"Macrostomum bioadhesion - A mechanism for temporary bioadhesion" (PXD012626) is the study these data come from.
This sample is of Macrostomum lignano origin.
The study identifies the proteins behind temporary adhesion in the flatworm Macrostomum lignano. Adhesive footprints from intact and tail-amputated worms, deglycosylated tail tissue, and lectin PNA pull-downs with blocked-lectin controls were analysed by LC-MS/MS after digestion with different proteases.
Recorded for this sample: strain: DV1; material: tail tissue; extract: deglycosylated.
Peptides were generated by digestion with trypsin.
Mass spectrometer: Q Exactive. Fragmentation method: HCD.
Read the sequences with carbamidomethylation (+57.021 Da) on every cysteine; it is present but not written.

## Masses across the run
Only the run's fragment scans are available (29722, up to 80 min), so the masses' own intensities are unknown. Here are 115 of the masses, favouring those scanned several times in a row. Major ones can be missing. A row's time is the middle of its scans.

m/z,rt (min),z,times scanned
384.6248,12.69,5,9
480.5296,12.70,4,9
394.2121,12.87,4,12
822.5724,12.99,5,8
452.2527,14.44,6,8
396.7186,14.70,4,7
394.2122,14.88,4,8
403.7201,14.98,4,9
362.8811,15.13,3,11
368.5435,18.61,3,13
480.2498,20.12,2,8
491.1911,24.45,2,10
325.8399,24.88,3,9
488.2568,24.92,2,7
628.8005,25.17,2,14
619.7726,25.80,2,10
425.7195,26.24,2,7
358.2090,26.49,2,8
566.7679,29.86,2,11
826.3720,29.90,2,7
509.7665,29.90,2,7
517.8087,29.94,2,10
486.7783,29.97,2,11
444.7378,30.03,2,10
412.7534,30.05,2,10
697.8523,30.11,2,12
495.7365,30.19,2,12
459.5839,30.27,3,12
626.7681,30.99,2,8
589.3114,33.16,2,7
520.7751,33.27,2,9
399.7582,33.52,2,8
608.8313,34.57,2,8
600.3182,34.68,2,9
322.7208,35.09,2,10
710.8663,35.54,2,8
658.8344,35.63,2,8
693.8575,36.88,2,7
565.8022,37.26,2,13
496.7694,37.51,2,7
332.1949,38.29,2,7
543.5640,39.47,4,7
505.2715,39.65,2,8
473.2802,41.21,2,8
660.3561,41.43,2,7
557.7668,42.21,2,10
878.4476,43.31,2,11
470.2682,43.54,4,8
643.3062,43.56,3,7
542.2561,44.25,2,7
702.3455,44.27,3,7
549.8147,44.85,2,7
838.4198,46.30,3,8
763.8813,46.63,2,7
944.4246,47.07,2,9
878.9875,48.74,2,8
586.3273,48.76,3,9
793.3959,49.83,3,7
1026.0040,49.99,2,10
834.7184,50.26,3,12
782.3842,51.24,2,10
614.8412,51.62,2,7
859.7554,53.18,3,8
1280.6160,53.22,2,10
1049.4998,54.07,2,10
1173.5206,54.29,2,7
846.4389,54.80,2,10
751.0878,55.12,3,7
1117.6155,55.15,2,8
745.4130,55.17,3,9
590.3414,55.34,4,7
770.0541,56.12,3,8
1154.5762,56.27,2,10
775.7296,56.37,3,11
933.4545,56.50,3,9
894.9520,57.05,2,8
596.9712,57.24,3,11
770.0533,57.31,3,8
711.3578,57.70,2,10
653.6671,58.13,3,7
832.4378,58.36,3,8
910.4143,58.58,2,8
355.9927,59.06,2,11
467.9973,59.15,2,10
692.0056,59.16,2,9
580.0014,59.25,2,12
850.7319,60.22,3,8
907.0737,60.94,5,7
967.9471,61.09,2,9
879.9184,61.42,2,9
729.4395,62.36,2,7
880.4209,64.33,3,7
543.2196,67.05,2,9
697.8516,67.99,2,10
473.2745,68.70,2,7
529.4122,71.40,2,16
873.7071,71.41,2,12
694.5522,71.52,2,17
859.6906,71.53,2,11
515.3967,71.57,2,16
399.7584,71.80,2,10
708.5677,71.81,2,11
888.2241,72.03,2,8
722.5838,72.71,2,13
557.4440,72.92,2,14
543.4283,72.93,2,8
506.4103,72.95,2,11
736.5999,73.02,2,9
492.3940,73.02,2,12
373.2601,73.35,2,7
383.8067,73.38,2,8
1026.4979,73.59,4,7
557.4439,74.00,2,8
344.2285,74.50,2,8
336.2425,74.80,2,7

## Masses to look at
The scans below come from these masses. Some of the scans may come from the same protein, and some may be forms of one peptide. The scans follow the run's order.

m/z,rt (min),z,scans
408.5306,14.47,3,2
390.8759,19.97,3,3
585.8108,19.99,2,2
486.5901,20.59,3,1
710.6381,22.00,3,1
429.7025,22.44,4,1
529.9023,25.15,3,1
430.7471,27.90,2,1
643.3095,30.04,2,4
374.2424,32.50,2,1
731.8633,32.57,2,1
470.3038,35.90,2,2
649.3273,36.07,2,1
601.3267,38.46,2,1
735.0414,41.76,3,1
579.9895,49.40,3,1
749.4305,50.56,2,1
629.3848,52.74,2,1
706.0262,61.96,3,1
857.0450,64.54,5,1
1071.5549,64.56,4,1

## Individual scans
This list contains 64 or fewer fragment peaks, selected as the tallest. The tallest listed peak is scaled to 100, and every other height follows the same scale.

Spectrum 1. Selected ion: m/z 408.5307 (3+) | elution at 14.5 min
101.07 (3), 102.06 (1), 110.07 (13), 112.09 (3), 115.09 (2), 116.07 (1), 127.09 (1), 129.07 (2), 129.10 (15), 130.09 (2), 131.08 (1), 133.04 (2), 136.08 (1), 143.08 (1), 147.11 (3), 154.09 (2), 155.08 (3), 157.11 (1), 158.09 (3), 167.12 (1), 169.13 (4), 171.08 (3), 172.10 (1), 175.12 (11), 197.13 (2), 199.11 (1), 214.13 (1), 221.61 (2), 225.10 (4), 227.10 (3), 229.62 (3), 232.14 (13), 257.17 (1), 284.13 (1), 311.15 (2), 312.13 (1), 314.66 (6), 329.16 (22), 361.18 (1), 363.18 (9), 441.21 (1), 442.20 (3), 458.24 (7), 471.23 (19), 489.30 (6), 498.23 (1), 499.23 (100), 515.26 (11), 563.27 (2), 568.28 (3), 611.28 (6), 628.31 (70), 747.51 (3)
Proposed sequence: unknown

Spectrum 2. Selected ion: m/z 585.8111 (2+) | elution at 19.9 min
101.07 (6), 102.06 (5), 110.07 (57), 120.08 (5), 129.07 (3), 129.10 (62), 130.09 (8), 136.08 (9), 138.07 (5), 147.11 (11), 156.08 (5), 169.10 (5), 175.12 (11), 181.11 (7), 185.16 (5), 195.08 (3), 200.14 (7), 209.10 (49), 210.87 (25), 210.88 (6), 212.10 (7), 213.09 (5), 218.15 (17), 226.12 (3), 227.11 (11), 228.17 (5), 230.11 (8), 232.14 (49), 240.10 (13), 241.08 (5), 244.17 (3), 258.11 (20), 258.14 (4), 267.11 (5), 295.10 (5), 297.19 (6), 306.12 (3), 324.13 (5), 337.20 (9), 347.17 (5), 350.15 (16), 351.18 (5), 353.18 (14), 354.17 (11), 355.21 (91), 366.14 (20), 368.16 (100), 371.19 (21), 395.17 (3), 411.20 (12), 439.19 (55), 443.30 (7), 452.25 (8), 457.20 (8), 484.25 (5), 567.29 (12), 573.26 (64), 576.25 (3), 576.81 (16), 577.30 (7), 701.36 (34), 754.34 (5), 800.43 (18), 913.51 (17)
Proposed sequence: QELVKPEDGR, probability 0.99
From: Ras-like GTP-binding protein Rho1 (BOX15_Mlig007467g1, A0A267DTU9)
Labelled peaks: a1 (101.07) | imm E (102.06) | y1 (175.12) | a2 (230.11) | y2 (232.14) | b2-18 (240.10) | b2-17 (241.08) | b2 (258.11) | y3 (347.17) | y6^2+ (351.18) | b3-18 (353.18) | b3-17 (354.17) | b3 (371.19) | b4-18 (452.25) | y5 (573.26) | precursor-18^2+ (576.81) | precursor-17^2+ (577.30) | y6 (701.36) | y7 (800.43) | y8 (913.51)

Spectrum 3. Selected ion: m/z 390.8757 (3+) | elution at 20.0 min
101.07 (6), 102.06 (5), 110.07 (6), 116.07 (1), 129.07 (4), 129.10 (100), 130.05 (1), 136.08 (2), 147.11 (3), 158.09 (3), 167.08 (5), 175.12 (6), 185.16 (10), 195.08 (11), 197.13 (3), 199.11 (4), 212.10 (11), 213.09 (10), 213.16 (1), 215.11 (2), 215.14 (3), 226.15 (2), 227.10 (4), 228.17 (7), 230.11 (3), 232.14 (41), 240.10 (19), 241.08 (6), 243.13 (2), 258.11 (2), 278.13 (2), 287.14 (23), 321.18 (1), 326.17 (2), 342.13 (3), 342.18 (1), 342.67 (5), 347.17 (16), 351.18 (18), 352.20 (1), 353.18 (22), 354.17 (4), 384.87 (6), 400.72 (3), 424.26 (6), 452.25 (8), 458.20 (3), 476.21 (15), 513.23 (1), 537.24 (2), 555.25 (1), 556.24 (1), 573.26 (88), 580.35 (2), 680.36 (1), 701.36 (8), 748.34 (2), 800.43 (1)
Same neutral mass as scan 2, in a different charge state and at about the same time. The peaks in common include scan 2's b2, y1, y2, y3, y5, y6, y6^2+ and y7.
Proposed sequence: QELVKPEDGR, probability 0.99
From: Ras-like GTP-binding protein Rho1 (BOX15_Mlig007467g1, A0A267DTU9)
Labelled peaks: a1 (101.07) | imm E (102.06) | y1-17 (158.09) | y1 (175.12) | int(LV-28) (185.16) | int(PE-28) (199.11) | int(LV) (213.16) | y2-17 (215.11) | int(EL-28) (215.14) | int(KP) (226.15) | int(PE) (227.10) | int(VK) (228.17) | a2 (230.11) | y2 (232.14) | b2-18 (240.10) | b2-17 (241.08) | int(EL) (243.13) | b2 (258.11) | y5-18^2+ (278.13) | y5^2+ (287.14) | int(PED) (342.13) | y6-18^2+ (342.18) | y6-17^2+ (342.67) | y3 (347.17) | y6^2+ (351.18) | b3-18 (353.18) | b3-17 (354.17) | precursor-18^3+ (384.87) | y7^2+ (400.72) | b4-18 (452.25) | y4-18 (458.20) | y4 (476.21) | y5-18 (555.25) | y5-17 (556.24) | y5 (573.26) | b5-18 (580.35) | y6 (701.36) | y7 (800.43)

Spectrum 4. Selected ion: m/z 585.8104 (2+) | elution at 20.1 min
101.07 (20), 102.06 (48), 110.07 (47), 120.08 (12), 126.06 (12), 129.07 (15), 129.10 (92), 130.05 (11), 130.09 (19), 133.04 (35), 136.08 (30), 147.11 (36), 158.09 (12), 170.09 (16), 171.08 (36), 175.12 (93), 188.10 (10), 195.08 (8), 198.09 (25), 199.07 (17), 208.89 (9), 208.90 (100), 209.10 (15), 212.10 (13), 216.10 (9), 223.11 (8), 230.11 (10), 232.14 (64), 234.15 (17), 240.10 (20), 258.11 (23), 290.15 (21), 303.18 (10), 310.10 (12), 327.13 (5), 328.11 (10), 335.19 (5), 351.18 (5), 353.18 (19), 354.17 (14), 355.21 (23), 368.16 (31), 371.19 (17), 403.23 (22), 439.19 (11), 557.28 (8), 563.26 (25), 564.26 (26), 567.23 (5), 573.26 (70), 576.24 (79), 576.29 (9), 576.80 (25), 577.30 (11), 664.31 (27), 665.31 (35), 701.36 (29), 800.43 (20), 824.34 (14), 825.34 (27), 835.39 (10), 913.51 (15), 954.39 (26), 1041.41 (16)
The same neutral mass as scan 3, at another charge and at about the same time. Recurring here: scan 3's b2, y1, y2, y5, y6, y6^2+ and y7.
Proposed sequence: QELVKPEDGR, probability 0.99
From: Ras-like GTP-binding protein Rho1 (BOX15_Mlig007467g1, A0A267DTU9)
Labelled peaks: a1 (101.07) | imm E (102.06) | y1-17 (158.09) | y1 (175.12) | a2 (230.11) | y2 (232.14) | b2-18 (240.10) | b2 (258.11) | y6^2+ (351.18) | b3-18 (353.18) | b3-17 (354.17) | b3 (371.19) | y5 (573.26) | precursor-18^2+ (576.80) | precursor-17^2+ (577.30) | y6 (701.36) | y7 (800.43) | y8 (913.51)
Apparently also in the isolation window: QSECTCLDR/2 at m/z 584.74, with b2 (216.10) | y2 (290.15) | y3 (403.23) | y4 (563.26) | y5 (664.31) | y6 (824.34)

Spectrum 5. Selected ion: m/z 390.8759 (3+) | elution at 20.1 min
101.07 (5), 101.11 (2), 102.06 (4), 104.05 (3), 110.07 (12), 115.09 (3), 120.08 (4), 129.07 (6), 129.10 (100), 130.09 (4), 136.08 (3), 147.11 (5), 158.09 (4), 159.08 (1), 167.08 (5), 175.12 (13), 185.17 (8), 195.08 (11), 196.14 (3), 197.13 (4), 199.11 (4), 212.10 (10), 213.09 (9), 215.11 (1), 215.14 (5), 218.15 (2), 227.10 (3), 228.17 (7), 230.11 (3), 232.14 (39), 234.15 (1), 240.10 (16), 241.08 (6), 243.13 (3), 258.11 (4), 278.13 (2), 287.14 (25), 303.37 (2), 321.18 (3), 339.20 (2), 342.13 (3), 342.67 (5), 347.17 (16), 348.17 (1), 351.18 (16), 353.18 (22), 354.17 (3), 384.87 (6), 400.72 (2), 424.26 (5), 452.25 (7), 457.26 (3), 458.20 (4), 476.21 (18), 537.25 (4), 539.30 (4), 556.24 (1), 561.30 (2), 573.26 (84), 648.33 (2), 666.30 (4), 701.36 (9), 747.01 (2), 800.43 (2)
The same neutral mass as scan 4, in a different charge state and at about the same time. Recurring here: scan 4's b2, y1, y2, y5, y6, y6^2+ and y7.
Proposed sequence: QELVKPEDGR, probability 0.99
From: Ras-like GTP-binding protein Rho1 (BOX15_Mlig007467g1, A0A267DTU9)
Labelled peaks: a1 (101.07) | imm K (101.11) | imm E (102.06) | y1-17 (158.09) | y1 (175.12) | int(PE-28) (199.11) | y2-17 (215.11) | int(EL-28) (215.14) | int(PE) (227.10) | int(VK) (228.17) | a2 (230.11) | y2 (232.14) | b2-18 (240.10) | b2-17 (241.08) | int(EL) (243.13) | b2 (258.11) | y5-18^2+ (278.13) | y5^2+ (287.14) | b6-18^2+ (339.20) | int(PED) (342.13) | y6-17^2+ (342.67) | y3 (347.17) | y6^2+ (351.18) | b3-18 (353.18) | b3-17 (354.17) | precursor-18^3+ (384.87) | y7^2+ (400.72) | b4-18 (452.25) | y8^2+ (457.26) | y4-18 (458.20) | y4 (476.21) | y5-17 (556.24) | y5 (573.26) | y6 (701.36) | y7 (800.43)

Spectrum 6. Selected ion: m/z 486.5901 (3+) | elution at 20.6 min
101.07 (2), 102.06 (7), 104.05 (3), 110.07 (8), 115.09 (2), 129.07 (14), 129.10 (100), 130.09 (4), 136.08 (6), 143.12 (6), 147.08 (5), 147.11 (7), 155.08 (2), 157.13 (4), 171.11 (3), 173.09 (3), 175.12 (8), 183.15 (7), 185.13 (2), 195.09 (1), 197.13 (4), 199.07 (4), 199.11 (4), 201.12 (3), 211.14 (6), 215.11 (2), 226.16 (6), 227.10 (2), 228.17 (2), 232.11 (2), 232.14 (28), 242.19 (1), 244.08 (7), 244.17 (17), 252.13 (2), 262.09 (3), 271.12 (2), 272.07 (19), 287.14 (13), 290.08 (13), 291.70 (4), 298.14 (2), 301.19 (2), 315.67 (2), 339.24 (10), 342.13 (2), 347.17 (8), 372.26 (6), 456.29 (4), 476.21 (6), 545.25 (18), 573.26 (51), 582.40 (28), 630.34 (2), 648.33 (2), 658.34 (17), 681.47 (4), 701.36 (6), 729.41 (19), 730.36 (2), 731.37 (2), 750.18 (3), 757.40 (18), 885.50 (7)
Compared with scan 2, this peptide measures about 287.14 Da heavier. The peaks in common include that scan's y1, y2, y3, y5 and y6. Shifted by that mass: scan 2's b2 to 545.25 (b4 here), b3 to 658.34 (b5 here).
Proposed sequence: MRQELVKPEDGR, probability 0.99
From: Ras-like GTP-binding protein Rho1 (BOX15_Mlig007467g1, A0A267DTU9)
Labelled peaks: imm Q (101.07) | imm E (102.06) | imm M (104.05) | y1 (175.12) | y2-17 (215.11) | y2 (232.14) | b2-17 (271.12) | y5^2+ (287.14) | int(PED) (342.13) | y3 (347.17) | y4 (476.21) | b4 (545.25) | y5 (573.26) | a5 (630.34) | b5 (658.34) | y6 (701.36) | a6 (729.41) | b6 (757.40) | b7 (885.50)

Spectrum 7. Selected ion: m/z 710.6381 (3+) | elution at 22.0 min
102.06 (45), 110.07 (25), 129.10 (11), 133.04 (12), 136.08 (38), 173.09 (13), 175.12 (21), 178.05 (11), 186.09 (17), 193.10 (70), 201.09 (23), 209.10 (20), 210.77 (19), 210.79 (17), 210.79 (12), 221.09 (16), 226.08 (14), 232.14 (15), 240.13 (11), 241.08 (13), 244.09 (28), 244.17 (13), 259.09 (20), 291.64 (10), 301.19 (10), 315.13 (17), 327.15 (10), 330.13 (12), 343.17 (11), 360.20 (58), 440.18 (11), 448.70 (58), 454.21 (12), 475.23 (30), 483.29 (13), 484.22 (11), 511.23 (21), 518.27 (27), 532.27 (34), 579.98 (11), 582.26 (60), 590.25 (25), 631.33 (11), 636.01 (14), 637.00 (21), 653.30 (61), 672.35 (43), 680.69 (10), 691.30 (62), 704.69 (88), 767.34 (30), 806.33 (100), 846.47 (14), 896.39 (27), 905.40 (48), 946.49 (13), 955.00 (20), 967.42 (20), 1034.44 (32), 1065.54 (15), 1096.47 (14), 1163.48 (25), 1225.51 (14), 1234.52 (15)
Proposed sequence: HASSAGAANEAEEVDTDDQGR, probability 0.99
From: Glycosyl hydrolase family 13 catalytic domain-containing protein (BOX15_Mlig034295g1, A0A267EXJ6)
Labelled peaks: imm E (102.06) | imm H (110.07) | int(EA-28) (173.09) | y1 (175.12) | int(AN) (186.09) | int(EA) (201.09) | b2 (209.10) | int(NE-18) (226.08) | y2 (232.14) | int(EE-18) (241.08) | int(NE) (244.09) | int(EE) (259.09) | b7^2+ (291.64) | int(ANE) (315.13) | b8^2+ (327.15) | int(EAE) (330.13) | y3-17 (343.17) | y3 (360.20) | b10-17^2+ (440.18) | b10^2+ (448.70) | b5 (454.21) | y4 (475.23) | b11^2+ (484.22) | b6 (511.23) | b7 (582.26) | y5 (590.25) | b8 (653.30) | y6 (691.30) | b9 (767.34) | y7 (806.33) | b10 (896.39) | y8 (905.40) | b11 (967.42) | y9 (1034.44) | b12 (1096.47) | y10 (1163.48) | b13 (1225.51) | y11 (1234.52)

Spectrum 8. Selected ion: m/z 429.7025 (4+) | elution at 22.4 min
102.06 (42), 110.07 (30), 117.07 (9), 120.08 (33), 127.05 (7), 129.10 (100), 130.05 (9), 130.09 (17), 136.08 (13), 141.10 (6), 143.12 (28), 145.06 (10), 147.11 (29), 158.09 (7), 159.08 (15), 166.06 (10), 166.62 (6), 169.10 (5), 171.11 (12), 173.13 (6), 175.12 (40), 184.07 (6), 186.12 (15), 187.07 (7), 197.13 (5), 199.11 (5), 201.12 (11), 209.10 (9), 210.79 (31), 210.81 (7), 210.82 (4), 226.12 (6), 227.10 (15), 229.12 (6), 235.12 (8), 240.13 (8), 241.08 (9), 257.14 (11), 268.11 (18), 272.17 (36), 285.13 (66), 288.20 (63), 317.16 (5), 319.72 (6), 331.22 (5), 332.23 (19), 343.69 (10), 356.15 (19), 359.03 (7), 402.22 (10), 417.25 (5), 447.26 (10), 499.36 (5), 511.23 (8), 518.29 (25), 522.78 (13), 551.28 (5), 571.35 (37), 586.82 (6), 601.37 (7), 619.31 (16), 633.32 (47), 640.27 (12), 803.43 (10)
Proposed sequence: FHPEEEGSGLDADGKK, probability 0.99
From: Phosphoglycerate kinase (BOX15_Mlig006091g1, A0A267EWT1)
Labelled peaks: imm E (102.06) | imm H (110.07) | imm F (120.08) | y1-18 (129.10) | y1-17 (130.09) | y1 (147.11) | y3^2+ (166.62) | a2 (257.14) | b2 (285.13) | y6^2+ (317.16) | y3 (332.23) | int(PEE) (356.15) | y8^2+ (402.22) | y4 (447.26) | b4 (511.23) | y5 (518.29) | y6 (633.32) | b5 (640.27) | y8 (803.43)

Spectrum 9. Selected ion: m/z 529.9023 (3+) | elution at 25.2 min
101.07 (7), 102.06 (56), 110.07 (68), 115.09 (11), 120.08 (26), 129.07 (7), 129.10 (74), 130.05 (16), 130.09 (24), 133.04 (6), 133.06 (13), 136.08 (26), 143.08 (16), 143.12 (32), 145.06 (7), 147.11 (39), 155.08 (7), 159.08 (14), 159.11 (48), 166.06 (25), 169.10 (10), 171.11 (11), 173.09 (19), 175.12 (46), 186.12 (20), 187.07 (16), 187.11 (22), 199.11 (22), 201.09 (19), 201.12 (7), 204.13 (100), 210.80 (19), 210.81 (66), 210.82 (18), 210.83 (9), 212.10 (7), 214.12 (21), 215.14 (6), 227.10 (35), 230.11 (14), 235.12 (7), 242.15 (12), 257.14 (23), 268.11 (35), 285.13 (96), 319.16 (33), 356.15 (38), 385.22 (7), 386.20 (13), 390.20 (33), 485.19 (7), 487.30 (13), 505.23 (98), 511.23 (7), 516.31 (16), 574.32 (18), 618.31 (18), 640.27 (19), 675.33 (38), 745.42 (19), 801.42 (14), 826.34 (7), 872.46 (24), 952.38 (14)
Compared with scan 8, this peptide measures about 128.10 Da lighter. The peaks in common include scan 8's b2, b4, b5 and y1. Moved by the same mass: that scan's y3 to 204.13 (y2 here), y4 to 319.16 (y3 here), y5 to 390.20 (y4 here), y6 to 505.23 (y5 here), y8 to 675.33 (y7 here).
Proposed sequence: FHPEEEGSGLDADGK, probability 0.99
From: Phosphoglycerate kinase (BOX15_Mlig006091g1, A0A267EWT1)
Labelled peaks: imm E (102.06) | imm H (110.07) | imm F (120.08) | y1-18 (129.10) | y1-17 (130.09) | int(GL-28) (143.12) | int(GS) (145.06) | y1 (147.11) | int(EG-28) (159.08) | int(GL) (171.11) | y2-18 (186.12) | int(EG) (187.07) | y2-17 (187.11) | int(PE-28) (199.11) | y2 (204.13) | int(PE) (227.10) | int(HP) (235.12) | a2 (257.14) | b2 (285.13) | y3 (319.16) | int(PEE) (356.15) | y4 (390.20) | int(PEEE) (485.19) | y5 (505.23) | b4 (511.23) | y6 (618.31) | b5 (640.27) | y7 (675.33) | b7 (826.34) | b9-18 (952.38)

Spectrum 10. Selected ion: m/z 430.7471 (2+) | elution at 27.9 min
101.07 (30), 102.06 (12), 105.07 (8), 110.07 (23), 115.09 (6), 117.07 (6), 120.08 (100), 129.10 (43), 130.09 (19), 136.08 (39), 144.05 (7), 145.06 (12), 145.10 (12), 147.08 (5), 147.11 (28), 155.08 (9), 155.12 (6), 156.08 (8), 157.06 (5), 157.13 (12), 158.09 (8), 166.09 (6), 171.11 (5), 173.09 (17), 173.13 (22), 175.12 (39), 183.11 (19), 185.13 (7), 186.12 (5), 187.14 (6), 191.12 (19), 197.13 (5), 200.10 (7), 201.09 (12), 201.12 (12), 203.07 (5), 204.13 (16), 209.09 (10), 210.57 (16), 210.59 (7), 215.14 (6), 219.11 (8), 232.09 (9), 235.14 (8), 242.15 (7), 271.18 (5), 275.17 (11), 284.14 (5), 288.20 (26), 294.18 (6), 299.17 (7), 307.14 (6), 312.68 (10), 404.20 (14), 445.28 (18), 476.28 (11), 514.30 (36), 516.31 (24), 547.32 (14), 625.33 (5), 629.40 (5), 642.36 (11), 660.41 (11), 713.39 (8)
Proposed sequence: SGSLAGLAGK, probability 0.95
From: Glycosyl hydrolase family 13 catalytic domain-containing protein (BOX15_Mlig034295g1, A0A267EXJ6)
Labelled peaks: a2 (117.07) | y1-18 (129.10) | y1-17 (130.09) | b2 (145.06) | y1 (147.11) | y2-18 (186.12) | y2 (204.13) | b3 (232.09) | y3 (275.17) | y5 (445.28) | y6 (516.31) | y7 (629.40)

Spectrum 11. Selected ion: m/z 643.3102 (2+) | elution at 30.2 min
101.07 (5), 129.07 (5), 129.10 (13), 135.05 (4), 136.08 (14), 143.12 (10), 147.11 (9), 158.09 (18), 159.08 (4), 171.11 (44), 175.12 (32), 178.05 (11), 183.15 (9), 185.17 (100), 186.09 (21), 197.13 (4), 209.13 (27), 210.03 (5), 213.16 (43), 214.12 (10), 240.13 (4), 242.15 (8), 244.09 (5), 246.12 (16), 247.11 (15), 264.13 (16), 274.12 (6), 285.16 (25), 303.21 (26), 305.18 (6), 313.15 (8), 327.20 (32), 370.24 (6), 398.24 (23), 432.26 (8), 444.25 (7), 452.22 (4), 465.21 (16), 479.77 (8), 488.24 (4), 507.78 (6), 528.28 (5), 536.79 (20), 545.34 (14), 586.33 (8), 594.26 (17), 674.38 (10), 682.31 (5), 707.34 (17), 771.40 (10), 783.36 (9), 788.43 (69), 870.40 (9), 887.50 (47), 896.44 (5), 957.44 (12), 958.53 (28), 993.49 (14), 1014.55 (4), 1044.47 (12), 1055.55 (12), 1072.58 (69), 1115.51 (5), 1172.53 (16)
Proposed sequence: IGASSYIECSAK, probability 0.99
From: Ras-like GTP-binding protein Rho1 (BOX15_Mlig007467g1, A0A267DTU9)
Labelled peaks: y1-18 (129.10) | imm Y (136.08) | a2 (143.12) | y1 (147.11) | b2 (171.11) | b3 (242.15) | y3 (305.18) | y4 (465.21) | y5 (594.26) | y6 (707.34) | y7 (870.40) | y8 (957.44) | y9 (1044.47) | y10 (1115.51) | y11 (1172.53)

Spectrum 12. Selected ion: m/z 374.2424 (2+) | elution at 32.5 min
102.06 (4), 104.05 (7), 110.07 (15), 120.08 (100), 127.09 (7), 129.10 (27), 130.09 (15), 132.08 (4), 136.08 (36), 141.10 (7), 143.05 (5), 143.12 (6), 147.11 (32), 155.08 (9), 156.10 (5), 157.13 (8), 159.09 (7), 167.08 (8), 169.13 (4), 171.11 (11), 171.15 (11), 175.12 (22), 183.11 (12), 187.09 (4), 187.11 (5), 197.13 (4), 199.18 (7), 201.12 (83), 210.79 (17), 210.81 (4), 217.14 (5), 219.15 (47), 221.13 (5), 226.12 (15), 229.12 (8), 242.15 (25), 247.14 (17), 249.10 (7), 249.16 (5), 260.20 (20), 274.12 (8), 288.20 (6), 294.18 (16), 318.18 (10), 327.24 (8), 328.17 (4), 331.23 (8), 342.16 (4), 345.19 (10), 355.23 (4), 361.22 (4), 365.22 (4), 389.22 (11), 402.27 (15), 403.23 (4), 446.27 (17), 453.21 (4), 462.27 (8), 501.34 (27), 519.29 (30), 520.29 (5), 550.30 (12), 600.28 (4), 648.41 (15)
Proposed sequence: VFVAAIK, probability 0.99
From: a variant or close relative of Phosphoglycerate kinase (BOX15_Mlig006091g1, A0A267EWT1)
Labelled peaks: imm F (120.08) | y1-18 (129.10) | y1-17 (130.09) | y1 (147.11) | a2 (219.15) | int(VAA) (242.15) | b2 (247.14) | y2 (260.20) | int(FVA) (318.18) | y3 (331.23) | int(VAAI) (355.23) | int(FVAA) (389.22) | y4 (402.27) | y5 (501.34) | y6 (648.41)

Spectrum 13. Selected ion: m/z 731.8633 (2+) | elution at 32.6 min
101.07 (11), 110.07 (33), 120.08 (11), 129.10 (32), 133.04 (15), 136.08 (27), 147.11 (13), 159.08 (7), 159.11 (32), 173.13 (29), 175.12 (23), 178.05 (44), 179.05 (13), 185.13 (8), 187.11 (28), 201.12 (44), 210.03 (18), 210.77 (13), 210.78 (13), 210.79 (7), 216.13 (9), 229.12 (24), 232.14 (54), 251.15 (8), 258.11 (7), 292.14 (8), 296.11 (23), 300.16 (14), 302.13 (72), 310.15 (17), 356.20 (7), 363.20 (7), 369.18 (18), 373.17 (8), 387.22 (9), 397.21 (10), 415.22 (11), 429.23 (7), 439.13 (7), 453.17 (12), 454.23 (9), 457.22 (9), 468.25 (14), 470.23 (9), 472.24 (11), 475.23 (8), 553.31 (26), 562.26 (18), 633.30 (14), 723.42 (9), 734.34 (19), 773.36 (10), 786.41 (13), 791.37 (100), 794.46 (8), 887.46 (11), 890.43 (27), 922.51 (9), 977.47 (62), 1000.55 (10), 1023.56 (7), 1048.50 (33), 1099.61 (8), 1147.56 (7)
Proposed sequence: SVDLASVGTASGADGR, probability 0.99
From: Acetyltransferase component of pyruvate dehydrogenase complex (BOX15_Mlig022719g1, A0A267EWN1)
Labelled peaks: int(AS) (159.08) | a2 (159.11) | y1 (175.12) | int(LA) (185.13) | b2 (187.11) | int(DL-28) (201.12) | int(DL) (229.12) | y2 (232.14) | int(DLA) (300.16) | b3 (302.13) | a4 (387.22) | b4-18 (397.21) | b4 (415.22) | y5-18 (457.22) | b5-18 (468.25) | y5 (475.23) | y6 (562.26) | y7 (633.30) | y8 (734.34) | y9-18 (773.36) | y9 (791.37) | y10 (890.43) | y11 (977.47) | y12 (1048.50)

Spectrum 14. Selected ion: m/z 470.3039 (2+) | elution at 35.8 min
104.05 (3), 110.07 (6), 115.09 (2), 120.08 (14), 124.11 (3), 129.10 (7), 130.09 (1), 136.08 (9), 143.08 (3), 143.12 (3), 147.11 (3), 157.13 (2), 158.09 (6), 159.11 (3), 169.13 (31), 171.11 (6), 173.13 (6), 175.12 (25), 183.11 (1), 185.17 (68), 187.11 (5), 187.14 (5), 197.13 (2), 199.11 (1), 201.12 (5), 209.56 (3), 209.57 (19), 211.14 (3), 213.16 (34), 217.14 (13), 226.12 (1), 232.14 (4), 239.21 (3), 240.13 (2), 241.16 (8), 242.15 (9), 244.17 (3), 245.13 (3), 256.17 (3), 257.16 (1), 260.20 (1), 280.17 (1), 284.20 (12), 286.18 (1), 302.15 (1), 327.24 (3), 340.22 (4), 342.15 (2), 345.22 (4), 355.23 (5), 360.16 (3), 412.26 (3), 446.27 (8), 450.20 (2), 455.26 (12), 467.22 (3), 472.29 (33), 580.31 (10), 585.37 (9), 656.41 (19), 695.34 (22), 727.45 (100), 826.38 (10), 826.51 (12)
Proposed sequence: IVAALPTVR, probability 0.99
From: Phosphoglycerate kinase (BOX15_Mlig006091g1, A0A267EWT1)
Labelled peaks: int(AA-28) (115.09) | int(AA) (143.08) | int(VA-28) (143.12) | y1-17 (158.09) | int(VA) (171.11) | int(TV-28) (173.13) | y1 (175.12) | int(TV-18) (183.11) | a2 (185.17) | int(PT) (199.11) | int(TV) (201.12) | int(LP) (211.14) | b2 (213.16) | int(VAA) (242.15) | int(AAL) (256.17) | y2-17 (257.16) | b3 (284.20) | a4 (327.24) | b4 (355.23) | y4-17 (455.26) | y4 (472.29) | y5 (585.37) | y6 (656.41) | y7 (727.45) | y8 (826.51)

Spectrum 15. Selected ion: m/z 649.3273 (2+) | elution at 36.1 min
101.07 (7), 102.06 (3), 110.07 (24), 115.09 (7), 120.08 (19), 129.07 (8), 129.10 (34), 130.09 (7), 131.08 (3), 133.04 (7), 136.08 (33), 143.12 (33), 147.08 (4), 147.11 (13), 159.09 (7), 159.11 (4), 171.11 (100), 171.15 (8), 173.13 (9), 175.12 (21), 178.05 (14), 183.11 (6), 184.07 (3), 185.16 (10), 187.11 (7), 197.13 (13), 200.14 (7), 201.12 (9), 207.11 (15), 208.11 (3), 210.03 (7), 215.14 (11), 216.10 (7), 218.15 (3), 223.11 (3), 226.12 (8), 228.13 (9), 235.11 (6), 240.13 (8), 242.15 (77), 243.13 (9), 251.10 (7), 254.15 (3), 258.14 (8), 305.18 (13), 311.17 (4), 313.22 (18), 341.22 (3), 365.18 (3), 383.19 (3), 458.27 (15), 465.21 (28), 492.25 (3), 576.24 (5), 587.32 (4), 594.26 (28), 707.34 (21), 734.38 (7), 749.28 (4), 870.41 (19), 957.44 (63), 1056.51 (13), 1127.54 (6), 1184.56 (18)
Proposed sequence: IGAVSYIECSAK, probability 0.99
From: a variant or close relative of Ras-like GTP-binding protein Rho1 (BOX15_Mlig007467g1, A0A267DTU9)
Labelled peaks: int(GA-28) (101.07) | imm E (102.06) | int(GA) (129.07) | y1-18 (129.10) | y1-17 (130.09) | imm C(cam) (133.04) | imm Y (136.08) | a2 (143.12) | y1 (147.11) | int(VS-28) (159.11) | b2 (171.11) | int(VS) (187.11) | y2-18 (200.14) | y2-17 (201.12) | int(IE-28) (215.14) | y2 (218.15) | int(SY-28) (223.11) | int(GAV) (228.13) | int(AVS-18) (240.13) | b3 (242.15) | int(IE) (243.13) | int(SY) (251.10) | int(AVS) (258.14) | y3 (305.18) | a4 (313.22) | b4 (341.22) | y4 (465.21) | y5-18 (576.24) | y5 (594.26) | y6 (707.34) | y7 (870.41) | y8 (957.44) | y9 (1056.51) | y10 (1127.54) | y11 (1184.56)

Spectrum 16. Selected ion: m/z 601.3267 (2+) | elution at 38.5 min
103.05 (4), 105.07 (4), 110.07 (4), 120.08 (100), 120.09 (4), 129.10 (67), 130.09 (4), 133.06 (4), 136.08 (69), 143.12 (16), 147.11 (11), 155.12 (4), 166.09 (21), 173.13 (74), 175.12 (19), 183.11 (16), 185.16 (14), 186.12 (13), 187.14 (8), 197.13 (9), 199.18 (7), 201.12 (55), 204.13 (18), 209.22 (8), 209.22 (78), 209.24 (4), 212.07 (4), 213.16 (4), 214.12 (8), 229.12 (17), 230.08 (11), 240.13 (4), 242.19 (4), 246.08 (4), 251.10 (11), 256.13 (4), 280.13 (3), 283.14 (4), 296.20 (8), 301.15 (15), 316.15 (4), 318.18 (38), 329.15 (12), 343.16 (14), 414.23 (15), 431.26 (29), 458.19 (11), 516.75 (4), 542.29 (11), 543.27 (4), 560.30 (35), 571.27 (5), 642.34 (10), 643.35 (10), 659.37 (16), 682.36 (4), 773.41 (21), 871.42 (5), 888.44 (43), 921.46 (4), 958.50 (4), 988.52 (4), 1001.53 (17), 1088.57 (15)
Proposed sequence: LSIDNVELNGK, probability 0.99
From: Phosphoglycerate kinase (BOX15_Mlig006091g1, A0A267EWT1)
Labelled peaks: y1-18 (129.10) | y1-17 (130.09) | y1 (147.11) | a2 (173.13) | b2-18 (183.11) | y2-18 (186.12) | b2 (201.12) | y2 (204.13) | int(NV) (214.12) | int(ID) (229.12) | int(DN) (230.08) | b3-18 (296.20) | y3-17 (301.15) | int(SID) (316.15) | y3 (318.18) | int(DNV) (329.15) | int(IDN) (343.16) | y4-17 (414.23) | y4 (431.26) | int(DNVE) (458.19) | y5-18 (542.29) | b5 (543.27) | y5 (560.30) | b6 (642.34) | y6 (659.37) | y7 (773.41) | y8-17 (871.42) | y8 (888.44) | y9 (1001.53) | y10 (1088.57)

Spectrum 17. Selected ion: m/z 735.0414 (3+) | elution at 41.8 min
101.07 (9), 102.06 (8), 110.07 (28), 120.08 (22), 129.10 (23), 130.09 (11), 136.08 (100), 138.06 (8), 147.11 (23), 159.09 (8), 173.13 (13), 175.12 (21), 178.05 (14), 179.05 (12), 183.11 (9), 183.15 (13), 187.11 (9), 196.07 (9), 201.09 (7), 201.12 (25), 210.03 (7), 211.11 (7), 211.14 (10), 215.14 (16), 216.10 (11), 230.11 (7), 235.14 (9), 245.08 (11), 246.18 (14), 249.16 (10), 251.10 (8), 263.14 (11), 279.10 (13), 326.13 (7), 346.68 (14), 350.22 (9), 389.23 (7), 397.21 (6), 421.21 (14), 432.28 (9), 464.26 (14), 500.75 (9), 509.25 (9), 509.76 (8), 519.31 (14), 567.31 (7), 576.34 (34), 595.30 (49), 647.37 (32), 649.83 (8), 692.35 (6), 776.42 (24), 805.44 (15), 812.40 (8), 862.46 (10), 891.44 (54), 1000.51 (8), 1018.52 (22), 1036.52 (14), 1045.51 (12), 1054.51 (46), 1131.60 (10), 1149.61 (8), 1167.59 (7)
Proposed sequence: VLHNMPIGSSLYDEAGSSVVK, probability 0.99
From: Phosphoglycerate kinase (BOX15_Mlig006091g1, A0A267EWT1)
Labelled peaks: imm E (102.06) | imm H (110.07) | y1-18 (129.10) | y1-17 (130.09) | imm Y (136.08) | y1 (147.11) | y3^2+ (173.13) | int(SL-18) (183.11) | int(PI-28) (183.15) | int(SV) (187.11) | int(EA) (201.09) | int(SL) (201.12) | int(PI) (211.14) | int(AGS) (216.10) | int(DE) (245.08) | y2 (246.18) | int(YD-28) (251.10) | int(YD) (279.10) | b6^2+ (346.68) | b3 (350.22) | y4 (432.28) | b4 (464.26) | b10-18^2+ (509.76) | y5 (519.31) | a5 (567.31) | y6 (576.34) | b5 (595.30) | y7 (647.37) | b6 (692.35) | y8 (776.42) | b7 (805.44) | b8 (862.46) | y9 (891.44) | b10-18 (1018.52) | b10 (1036.52) | y10 (1054.51) | b11-18 (1131.60) | b11 (1149.61) | y11 (1167.59)

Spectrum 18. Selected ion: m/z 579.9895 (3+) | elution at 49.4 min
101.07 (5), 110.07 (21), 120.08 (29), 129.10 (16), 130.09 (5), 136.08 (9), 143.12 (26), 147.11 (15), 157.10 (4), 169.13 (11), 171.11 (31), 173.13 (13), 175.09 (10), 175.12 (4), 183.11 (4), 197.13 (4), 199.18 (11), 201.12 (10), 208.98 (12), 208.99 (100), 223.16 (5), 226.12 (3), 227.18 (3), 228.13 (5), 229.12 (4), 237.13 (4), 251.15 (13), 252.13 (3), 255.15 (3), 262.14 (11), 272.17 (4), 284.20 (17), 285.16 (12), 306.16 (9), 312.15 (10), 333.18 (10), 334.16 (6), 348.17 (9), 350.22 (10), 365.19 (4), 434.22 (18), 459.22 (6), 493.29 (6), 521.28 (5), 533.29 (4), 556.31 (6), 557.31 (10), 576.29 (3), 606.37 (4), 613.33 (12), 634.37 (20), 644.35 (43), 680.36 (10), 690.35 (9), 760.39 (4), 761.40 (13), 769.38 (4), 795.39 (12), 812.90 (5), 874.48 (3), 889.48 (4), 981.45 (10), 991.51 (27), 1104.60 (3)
Proposed sequence: LGVQVHLPVDFVTADK, probability 0.99
From: Phosphoglycerate kinase (BOX15_Mlig006091g1, A0A267EWT1)
Labelled peaks: imm Q (101.07) | imm H (110.07) | imm F (120.08) | y1-18 (129.10) | y1-17 (130.09) | a2 (143.12) | y1 (147.11) | b2 (171.11) | y2 (262.14) | int(GVQ) (285.16) | int(PVD) (312.15) | y3 (333.18) | int(VHL) (350.22) | int(QVH) (365.19) | y4 (434.22) | int(PVDF) (459.22) | y5 (533.29) | a6 (606.37) | b6 (634.37) | b12-17^2+ (644.35) | y6 (680.36) | y7 (795.39) | y9 (991.51) | y10 (1104.60)

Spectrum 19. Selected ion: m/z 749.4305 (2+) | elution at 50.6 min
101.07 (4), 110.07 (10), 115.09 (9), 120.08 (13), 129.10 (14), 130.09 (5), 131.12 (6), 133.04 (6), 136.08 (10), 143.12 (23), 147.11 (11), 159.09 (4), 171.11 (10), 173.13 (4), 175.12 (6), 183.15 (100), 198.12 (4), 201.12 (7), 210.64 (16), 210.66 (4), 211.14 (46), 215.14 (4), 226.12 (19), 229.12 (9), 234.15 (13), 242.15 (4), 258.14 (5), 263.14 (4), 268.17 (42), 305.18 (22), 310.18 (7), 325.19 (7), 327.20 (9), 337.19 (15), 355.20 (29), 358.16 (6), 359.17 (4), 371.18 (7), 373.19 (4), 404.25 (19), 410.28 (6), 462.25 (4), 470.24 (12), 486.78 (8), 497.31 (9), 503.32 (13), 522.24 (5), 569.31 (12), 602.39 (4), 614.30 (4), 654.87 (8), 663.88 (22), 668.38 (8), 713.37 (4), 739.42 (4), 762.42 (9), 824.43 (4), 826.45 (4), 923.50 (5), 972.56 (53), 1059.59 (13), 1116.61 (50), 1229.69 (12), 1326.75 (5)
Proposed sequence: GLPLGSPLCVVVASK at M+1, probability 0.99
From: Acetyltransferase component of pyruvate dehydrogenase complex (BOX15_Mlig022719g1, A0A267EWN1)
Labelled peaks: y1-18 (129.10) | y1-17 (130.09) | imm C(cam) (133.04) | a2 (143.12) | y1 (147.11) | b2 (171.11) | int(LP-28) (183.15) | int(LP) (211.14) | y2 (234.15) | int(LGS) (258.14) | b3 (268.17) | y3 (305.18) | int(PLGS) (355.20) | int(CVV) (359.17) | int(PLC) (371.18) | int(LCV) (373.19) | y4 (404.25) | int(PLCV) (470.24) | y9^2+ (486.78) | y5 (503.32) | int(PLCVV) (569.31) | y6 (602.39) | y13-18^2+ (654.87) | y13^2+ (663.88) | int(PLCVVV) (668.38) | y7 (762.42) | y9 (972.56) | y10 (1059.59) | y11 (1116.61) | y12 (1229.69) | y13 (1326.75)

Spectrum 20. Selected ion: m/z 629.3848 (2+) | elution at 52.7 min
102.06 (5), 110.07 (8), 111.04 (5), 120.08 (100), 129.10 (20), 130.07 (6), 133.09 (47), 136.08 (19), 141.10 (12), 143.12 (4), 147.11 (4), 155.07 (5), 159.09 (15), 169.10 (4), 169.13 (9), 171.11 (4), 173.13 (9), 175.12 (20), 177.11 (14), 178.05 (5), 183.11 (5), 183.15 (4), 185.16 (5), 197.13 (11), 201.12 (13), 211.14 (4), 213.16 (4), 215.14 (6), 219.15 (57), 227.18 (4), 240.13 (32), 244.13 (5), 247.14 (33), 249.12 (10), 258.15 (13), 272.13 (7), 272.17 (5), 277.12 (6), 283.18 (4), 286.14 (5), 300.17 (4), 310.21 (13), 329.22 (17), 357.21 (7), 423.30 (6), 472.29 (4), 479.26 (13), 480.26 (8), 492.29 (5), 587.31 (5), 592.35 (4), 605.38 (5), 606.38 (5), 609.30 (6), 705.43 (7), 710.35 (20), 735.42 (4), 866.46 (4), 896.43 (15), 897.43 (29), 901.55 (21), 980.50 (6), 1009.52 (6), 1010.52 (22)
Proposed sequence: LSGVPVLIFANK, probability 0.99
From: ADP-ribosylation factor-like protein 3 (BOX15_Mlig030402g2, A0A267ER53)
Labelled peaks: imm F (120.08) | y1-18 (129.10) | y1 (147.11) | a2 (173.13) | b2-18 (183.11) | b2 (201.12) | b3-18 (240.13) | y2-17 (244.13) | b3 (258.15) | int(PVL) (310.21) | a4 (329.22) | b4 (357.21) | int(PVLI) (423.30) | y4 (479.26) | y5 (592.35) | y6 (705.43) | y8 (901.55)
Apparently also in the isolation window: FVIWTESAFR/2 at m/z 628.33, with y1 (175.12) | b2 (247.14) | y4 (480.26) | y5 (609.30) | y6 (710.35) | y7 (896.43) | y8 (1009.52)

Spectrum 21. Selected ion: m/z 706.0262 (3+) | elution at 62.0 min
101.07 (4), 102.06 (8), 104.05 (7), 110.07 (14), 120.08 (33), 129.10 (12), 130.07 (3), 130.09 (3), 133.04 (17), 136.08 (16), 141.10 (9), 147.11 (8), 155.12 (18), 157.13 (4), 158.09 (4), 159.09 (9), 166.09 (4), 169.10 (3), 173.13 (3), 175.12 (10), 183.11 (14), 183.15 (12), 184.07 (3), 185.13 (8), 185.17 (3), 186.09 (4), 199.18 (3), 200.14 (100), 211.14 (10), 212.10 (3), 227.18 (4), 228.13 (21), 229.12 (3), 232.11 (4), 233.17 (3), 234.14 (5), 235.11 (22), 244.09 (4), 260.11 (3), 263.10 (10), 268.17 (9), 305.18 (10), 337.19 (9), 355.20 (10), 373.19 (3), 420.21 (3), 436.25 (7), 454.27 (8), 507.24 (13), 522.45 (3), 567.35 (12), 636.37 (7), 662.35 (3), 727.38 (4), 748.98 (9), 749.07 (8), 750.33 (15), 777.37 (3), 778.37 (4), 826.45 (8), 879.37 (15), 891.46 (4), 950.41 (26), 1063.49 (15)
Proposed sequence: NIPLGSVLCVLAENESDASK, probability 0.99
From: Acetyltransferase component of pyruvate dehydrogenase complex (BOX15_Mlig022719g1, A0A267EWN1)
Labelled peaks: imm E (102.06) | y1-18 (129.10) | y1-17 (130.09) | imm C(cam) (133.04) | y1 (147.11) | a2 (200.14) | b2 (228.13) | y2 (234.14) | int(PLG) (268.17) | y3 (305.18) | int(PLGS) (355.20) | int(VLC) (373.19) | y4 (420.21) | int(PLGSV) (454.27) | y5 (507.24) | int(PLGSVL) (567.35) | y7 (750.33) | y8 (879.37) | y9 (950.41) | y10 (1063.49)

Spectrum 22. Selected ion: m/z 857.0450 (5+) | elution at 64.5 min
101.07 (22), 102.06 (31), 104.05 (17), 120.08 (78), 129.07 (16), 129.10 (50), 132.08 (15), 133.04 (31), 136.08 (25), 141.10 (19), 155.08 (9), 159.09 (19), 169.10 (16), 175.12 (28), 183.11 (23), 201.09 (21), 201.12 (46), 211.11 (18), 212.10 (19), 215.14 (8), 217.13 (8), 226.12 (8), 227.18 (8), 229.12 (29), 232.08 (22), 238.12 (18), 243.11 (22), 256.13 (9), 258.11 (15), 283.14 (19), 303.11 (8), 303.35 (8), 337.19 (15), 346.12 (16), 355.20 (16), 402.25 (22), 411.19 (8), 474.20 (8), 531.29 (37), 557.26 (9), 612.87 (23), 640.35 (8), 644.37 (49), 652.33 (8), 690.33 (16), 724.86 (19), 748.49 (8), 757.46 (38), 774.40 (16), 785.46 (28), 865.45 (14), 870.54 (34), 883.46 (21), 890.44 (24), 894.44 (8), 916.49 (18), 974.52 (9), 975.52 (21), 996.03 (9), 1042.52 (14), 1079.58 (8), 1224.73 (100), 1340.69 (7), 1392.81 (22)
Proposed sequence: EVEAQLGRPVTFLTDCVGAEVEAACANPAPGTVILLENLR at M+1, probability 0.85
From: Phosphoglycerate kinase (BOX15_Mlig006091g1, A0A267EWT1)
Labelled peaks: imm Q (101.07) | a1 (102.06) | imm F (120.08) | int(GA) (129.07) | imm C(cam) (133.04) | int(PA-28) (141.10) | int(PG) (155.08) | int(PA) (169.10) | y1 (175.12) | int(EA) (201.09) | a2 (201.12) | b2-18 (211.11) | int(NP) (212.10) | int(LT) (215.14) | int(APG) (226.12) | int(IL) (227.18) | b2 (229.12) | int(AC) (232.08) | int(PGT-18) (238.12) | int(PGT) (256.13) | int(GAE) (258.11) | int(ANP) (283.14) | int(AAC) (303.11) | int(CAN) (346.12) | int(PGTV) (355.20) | y3 (402.25) | b4-18 (411.19) | y4 (531.29) | b5 (557.26) | y11^2+ (612.87) | y5 (644.37) | b6-18 (652.33) | y6 (757.46) | b8-18 (865.45) | y7 (870.54) | b8 (883.46) | y19-18^2+ (996.03) | b10 (1079.58) | y11 (1224.73) | y13 (1392.81)

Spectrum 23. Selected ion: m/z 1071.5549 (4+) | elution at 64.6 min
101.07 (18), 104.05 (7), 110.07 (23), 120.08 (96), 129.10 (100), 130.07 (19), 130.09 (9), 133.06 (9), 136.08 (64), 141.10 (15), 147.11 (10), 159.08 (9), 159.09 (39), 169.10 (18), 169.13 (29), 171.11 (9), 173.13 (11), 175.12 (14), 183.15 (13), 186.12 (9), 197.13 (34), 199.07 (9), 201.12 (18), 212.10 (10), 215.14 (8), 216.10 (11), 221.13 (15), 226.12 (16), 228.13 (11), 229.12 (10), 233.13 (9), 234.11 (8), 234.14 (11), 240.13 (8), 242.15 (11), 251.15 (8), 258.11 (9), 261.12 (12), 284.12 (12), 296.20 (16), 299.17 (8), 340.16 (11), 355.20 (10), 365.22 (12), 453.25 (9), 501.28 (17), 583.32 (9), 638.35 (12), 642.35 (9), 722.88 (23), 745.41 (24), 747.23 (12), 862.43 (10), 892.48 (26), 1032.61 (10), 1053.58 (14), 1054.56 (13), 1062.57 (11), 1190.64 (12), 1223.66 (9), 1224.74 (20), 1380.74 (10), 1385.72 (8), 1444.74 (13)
Proposed sequence: unassigned

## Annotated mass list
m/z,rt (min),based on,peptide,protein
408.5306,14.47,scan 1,no label,-
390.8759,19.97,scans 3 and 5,QELVKPEDGR,Ras-like GTP-binding protein Rho1 (A0A267DTU9)
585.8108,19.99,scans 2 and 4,QELVKPEDGR,Ras-like GTP-binding protein Rho1 (A0A267DTU9)
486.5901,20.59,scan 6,MRQELVKPEDGR,Ras-like GTP-binding protein Rho1 (A0A267DTU9)
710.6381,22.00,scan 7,HASSAGAANEAEEVDTDDQGR,Glycosyl hydrolase family 13 catalytic domain-containing protein (A0A267EXJ6)
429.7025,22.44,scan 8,FHPEEEGSGLDADGKK,Phosphoglycerate kinase (A0A267EWT1)
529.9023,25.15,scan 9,FHPEEEGSGLDADGK,Phosphoglycerate kinase (A0A267EWT1)
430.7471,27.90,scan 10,SGSLAGLAGK,Glycosyl hydrolase family 13 catalytic domain-containing protein (A0A267EXJ6)
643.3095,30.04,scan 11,IGASSYIECSAK,Ras-like GTP-binding protein Rho1 (A0A267DTU9)
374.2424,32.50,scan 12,VFVAAIK,a variant or close relative of Phosphoglycerate kinase (A0A267EWT1)
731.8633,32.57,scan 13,SVDLASVGTASGADGR,Acetyltransferase component of pyruvate dehydrogenase complex (A0A267EWN1)
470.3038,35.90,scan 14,IVAALPTVR,Phosphoglycerate kinase (A0A267EWT1)
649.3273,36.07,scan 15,IGAVSYIECSAK,a variant or close relative of Ras-like GTP-binding protein Rho1 (A0A267DTU9)
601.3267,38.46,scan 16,LSIDNVELNGK,Phosphoglycerate kinase (A0A267EWT1)
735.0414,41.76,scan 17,VLHNMPIGSSLYDEAGSSVVK,Phosphoglycerate kinase (A0A267EWT1)
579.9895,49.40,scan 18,LGVQVHLPVDFVTADK,Phosphoglycerate kinase (A0A267EWT1)
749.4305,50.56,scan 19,GLPLGSPLCVVVASK at M+1,Acetyltransferase component of pyruvate dehydrogenase complex (A0A267EWN1)
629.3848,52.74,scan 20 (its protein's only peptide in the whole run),LSGVPVLIFANK,ADP-ribosylation factor-like protein 3 (A0A267ER53) (rests on one peptide)
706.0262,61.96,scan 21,NIPLGSVLCVLAENESDASK,Acetyltransferase component of pyruvate dehydrogenase complex (A0A267EWN1)
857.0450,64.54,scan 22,EVEAQLGRPVTFLTDCVGAEVEAACANPAPGTVILLENLR at M+1,Phosphoglycerate kinase (A0A267EWT1)
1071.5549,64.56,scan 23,no label,-

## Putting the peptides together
- Scans 2, 3, 4, 5, 6, 11 and 15: 4 peptides of Ras-like GTP-binding protein Rho1 (BOX15_Mlig007467g1, A0A267DTU9) or of its close relatives.
- Scans 7 and 10: 2 peptides of Glycosyl hydrolase family 13 catalytic domain-containing protein (BOX15_Mlig034295g1, A0A267EXJ6). These scans cover residues 20-40 and 205-214 of its 717 residues.
- Scans 8, 9, 12, 14, 16, 17, 18 and 22: 8 peptides of Phosphoglycerate kinase (BOX15_Mlig006091g1, A0A267EWT1) or of its close relatives.
- Scans 13, 19 and 21: 3 peptides of Acetyltransferase component of pyruvate dehydrogenase complex (BOX15_Mlig022719g1, A0A267EWN1). These scans cover residues 157-171, 291-310 and 373-388 of its 655 residues.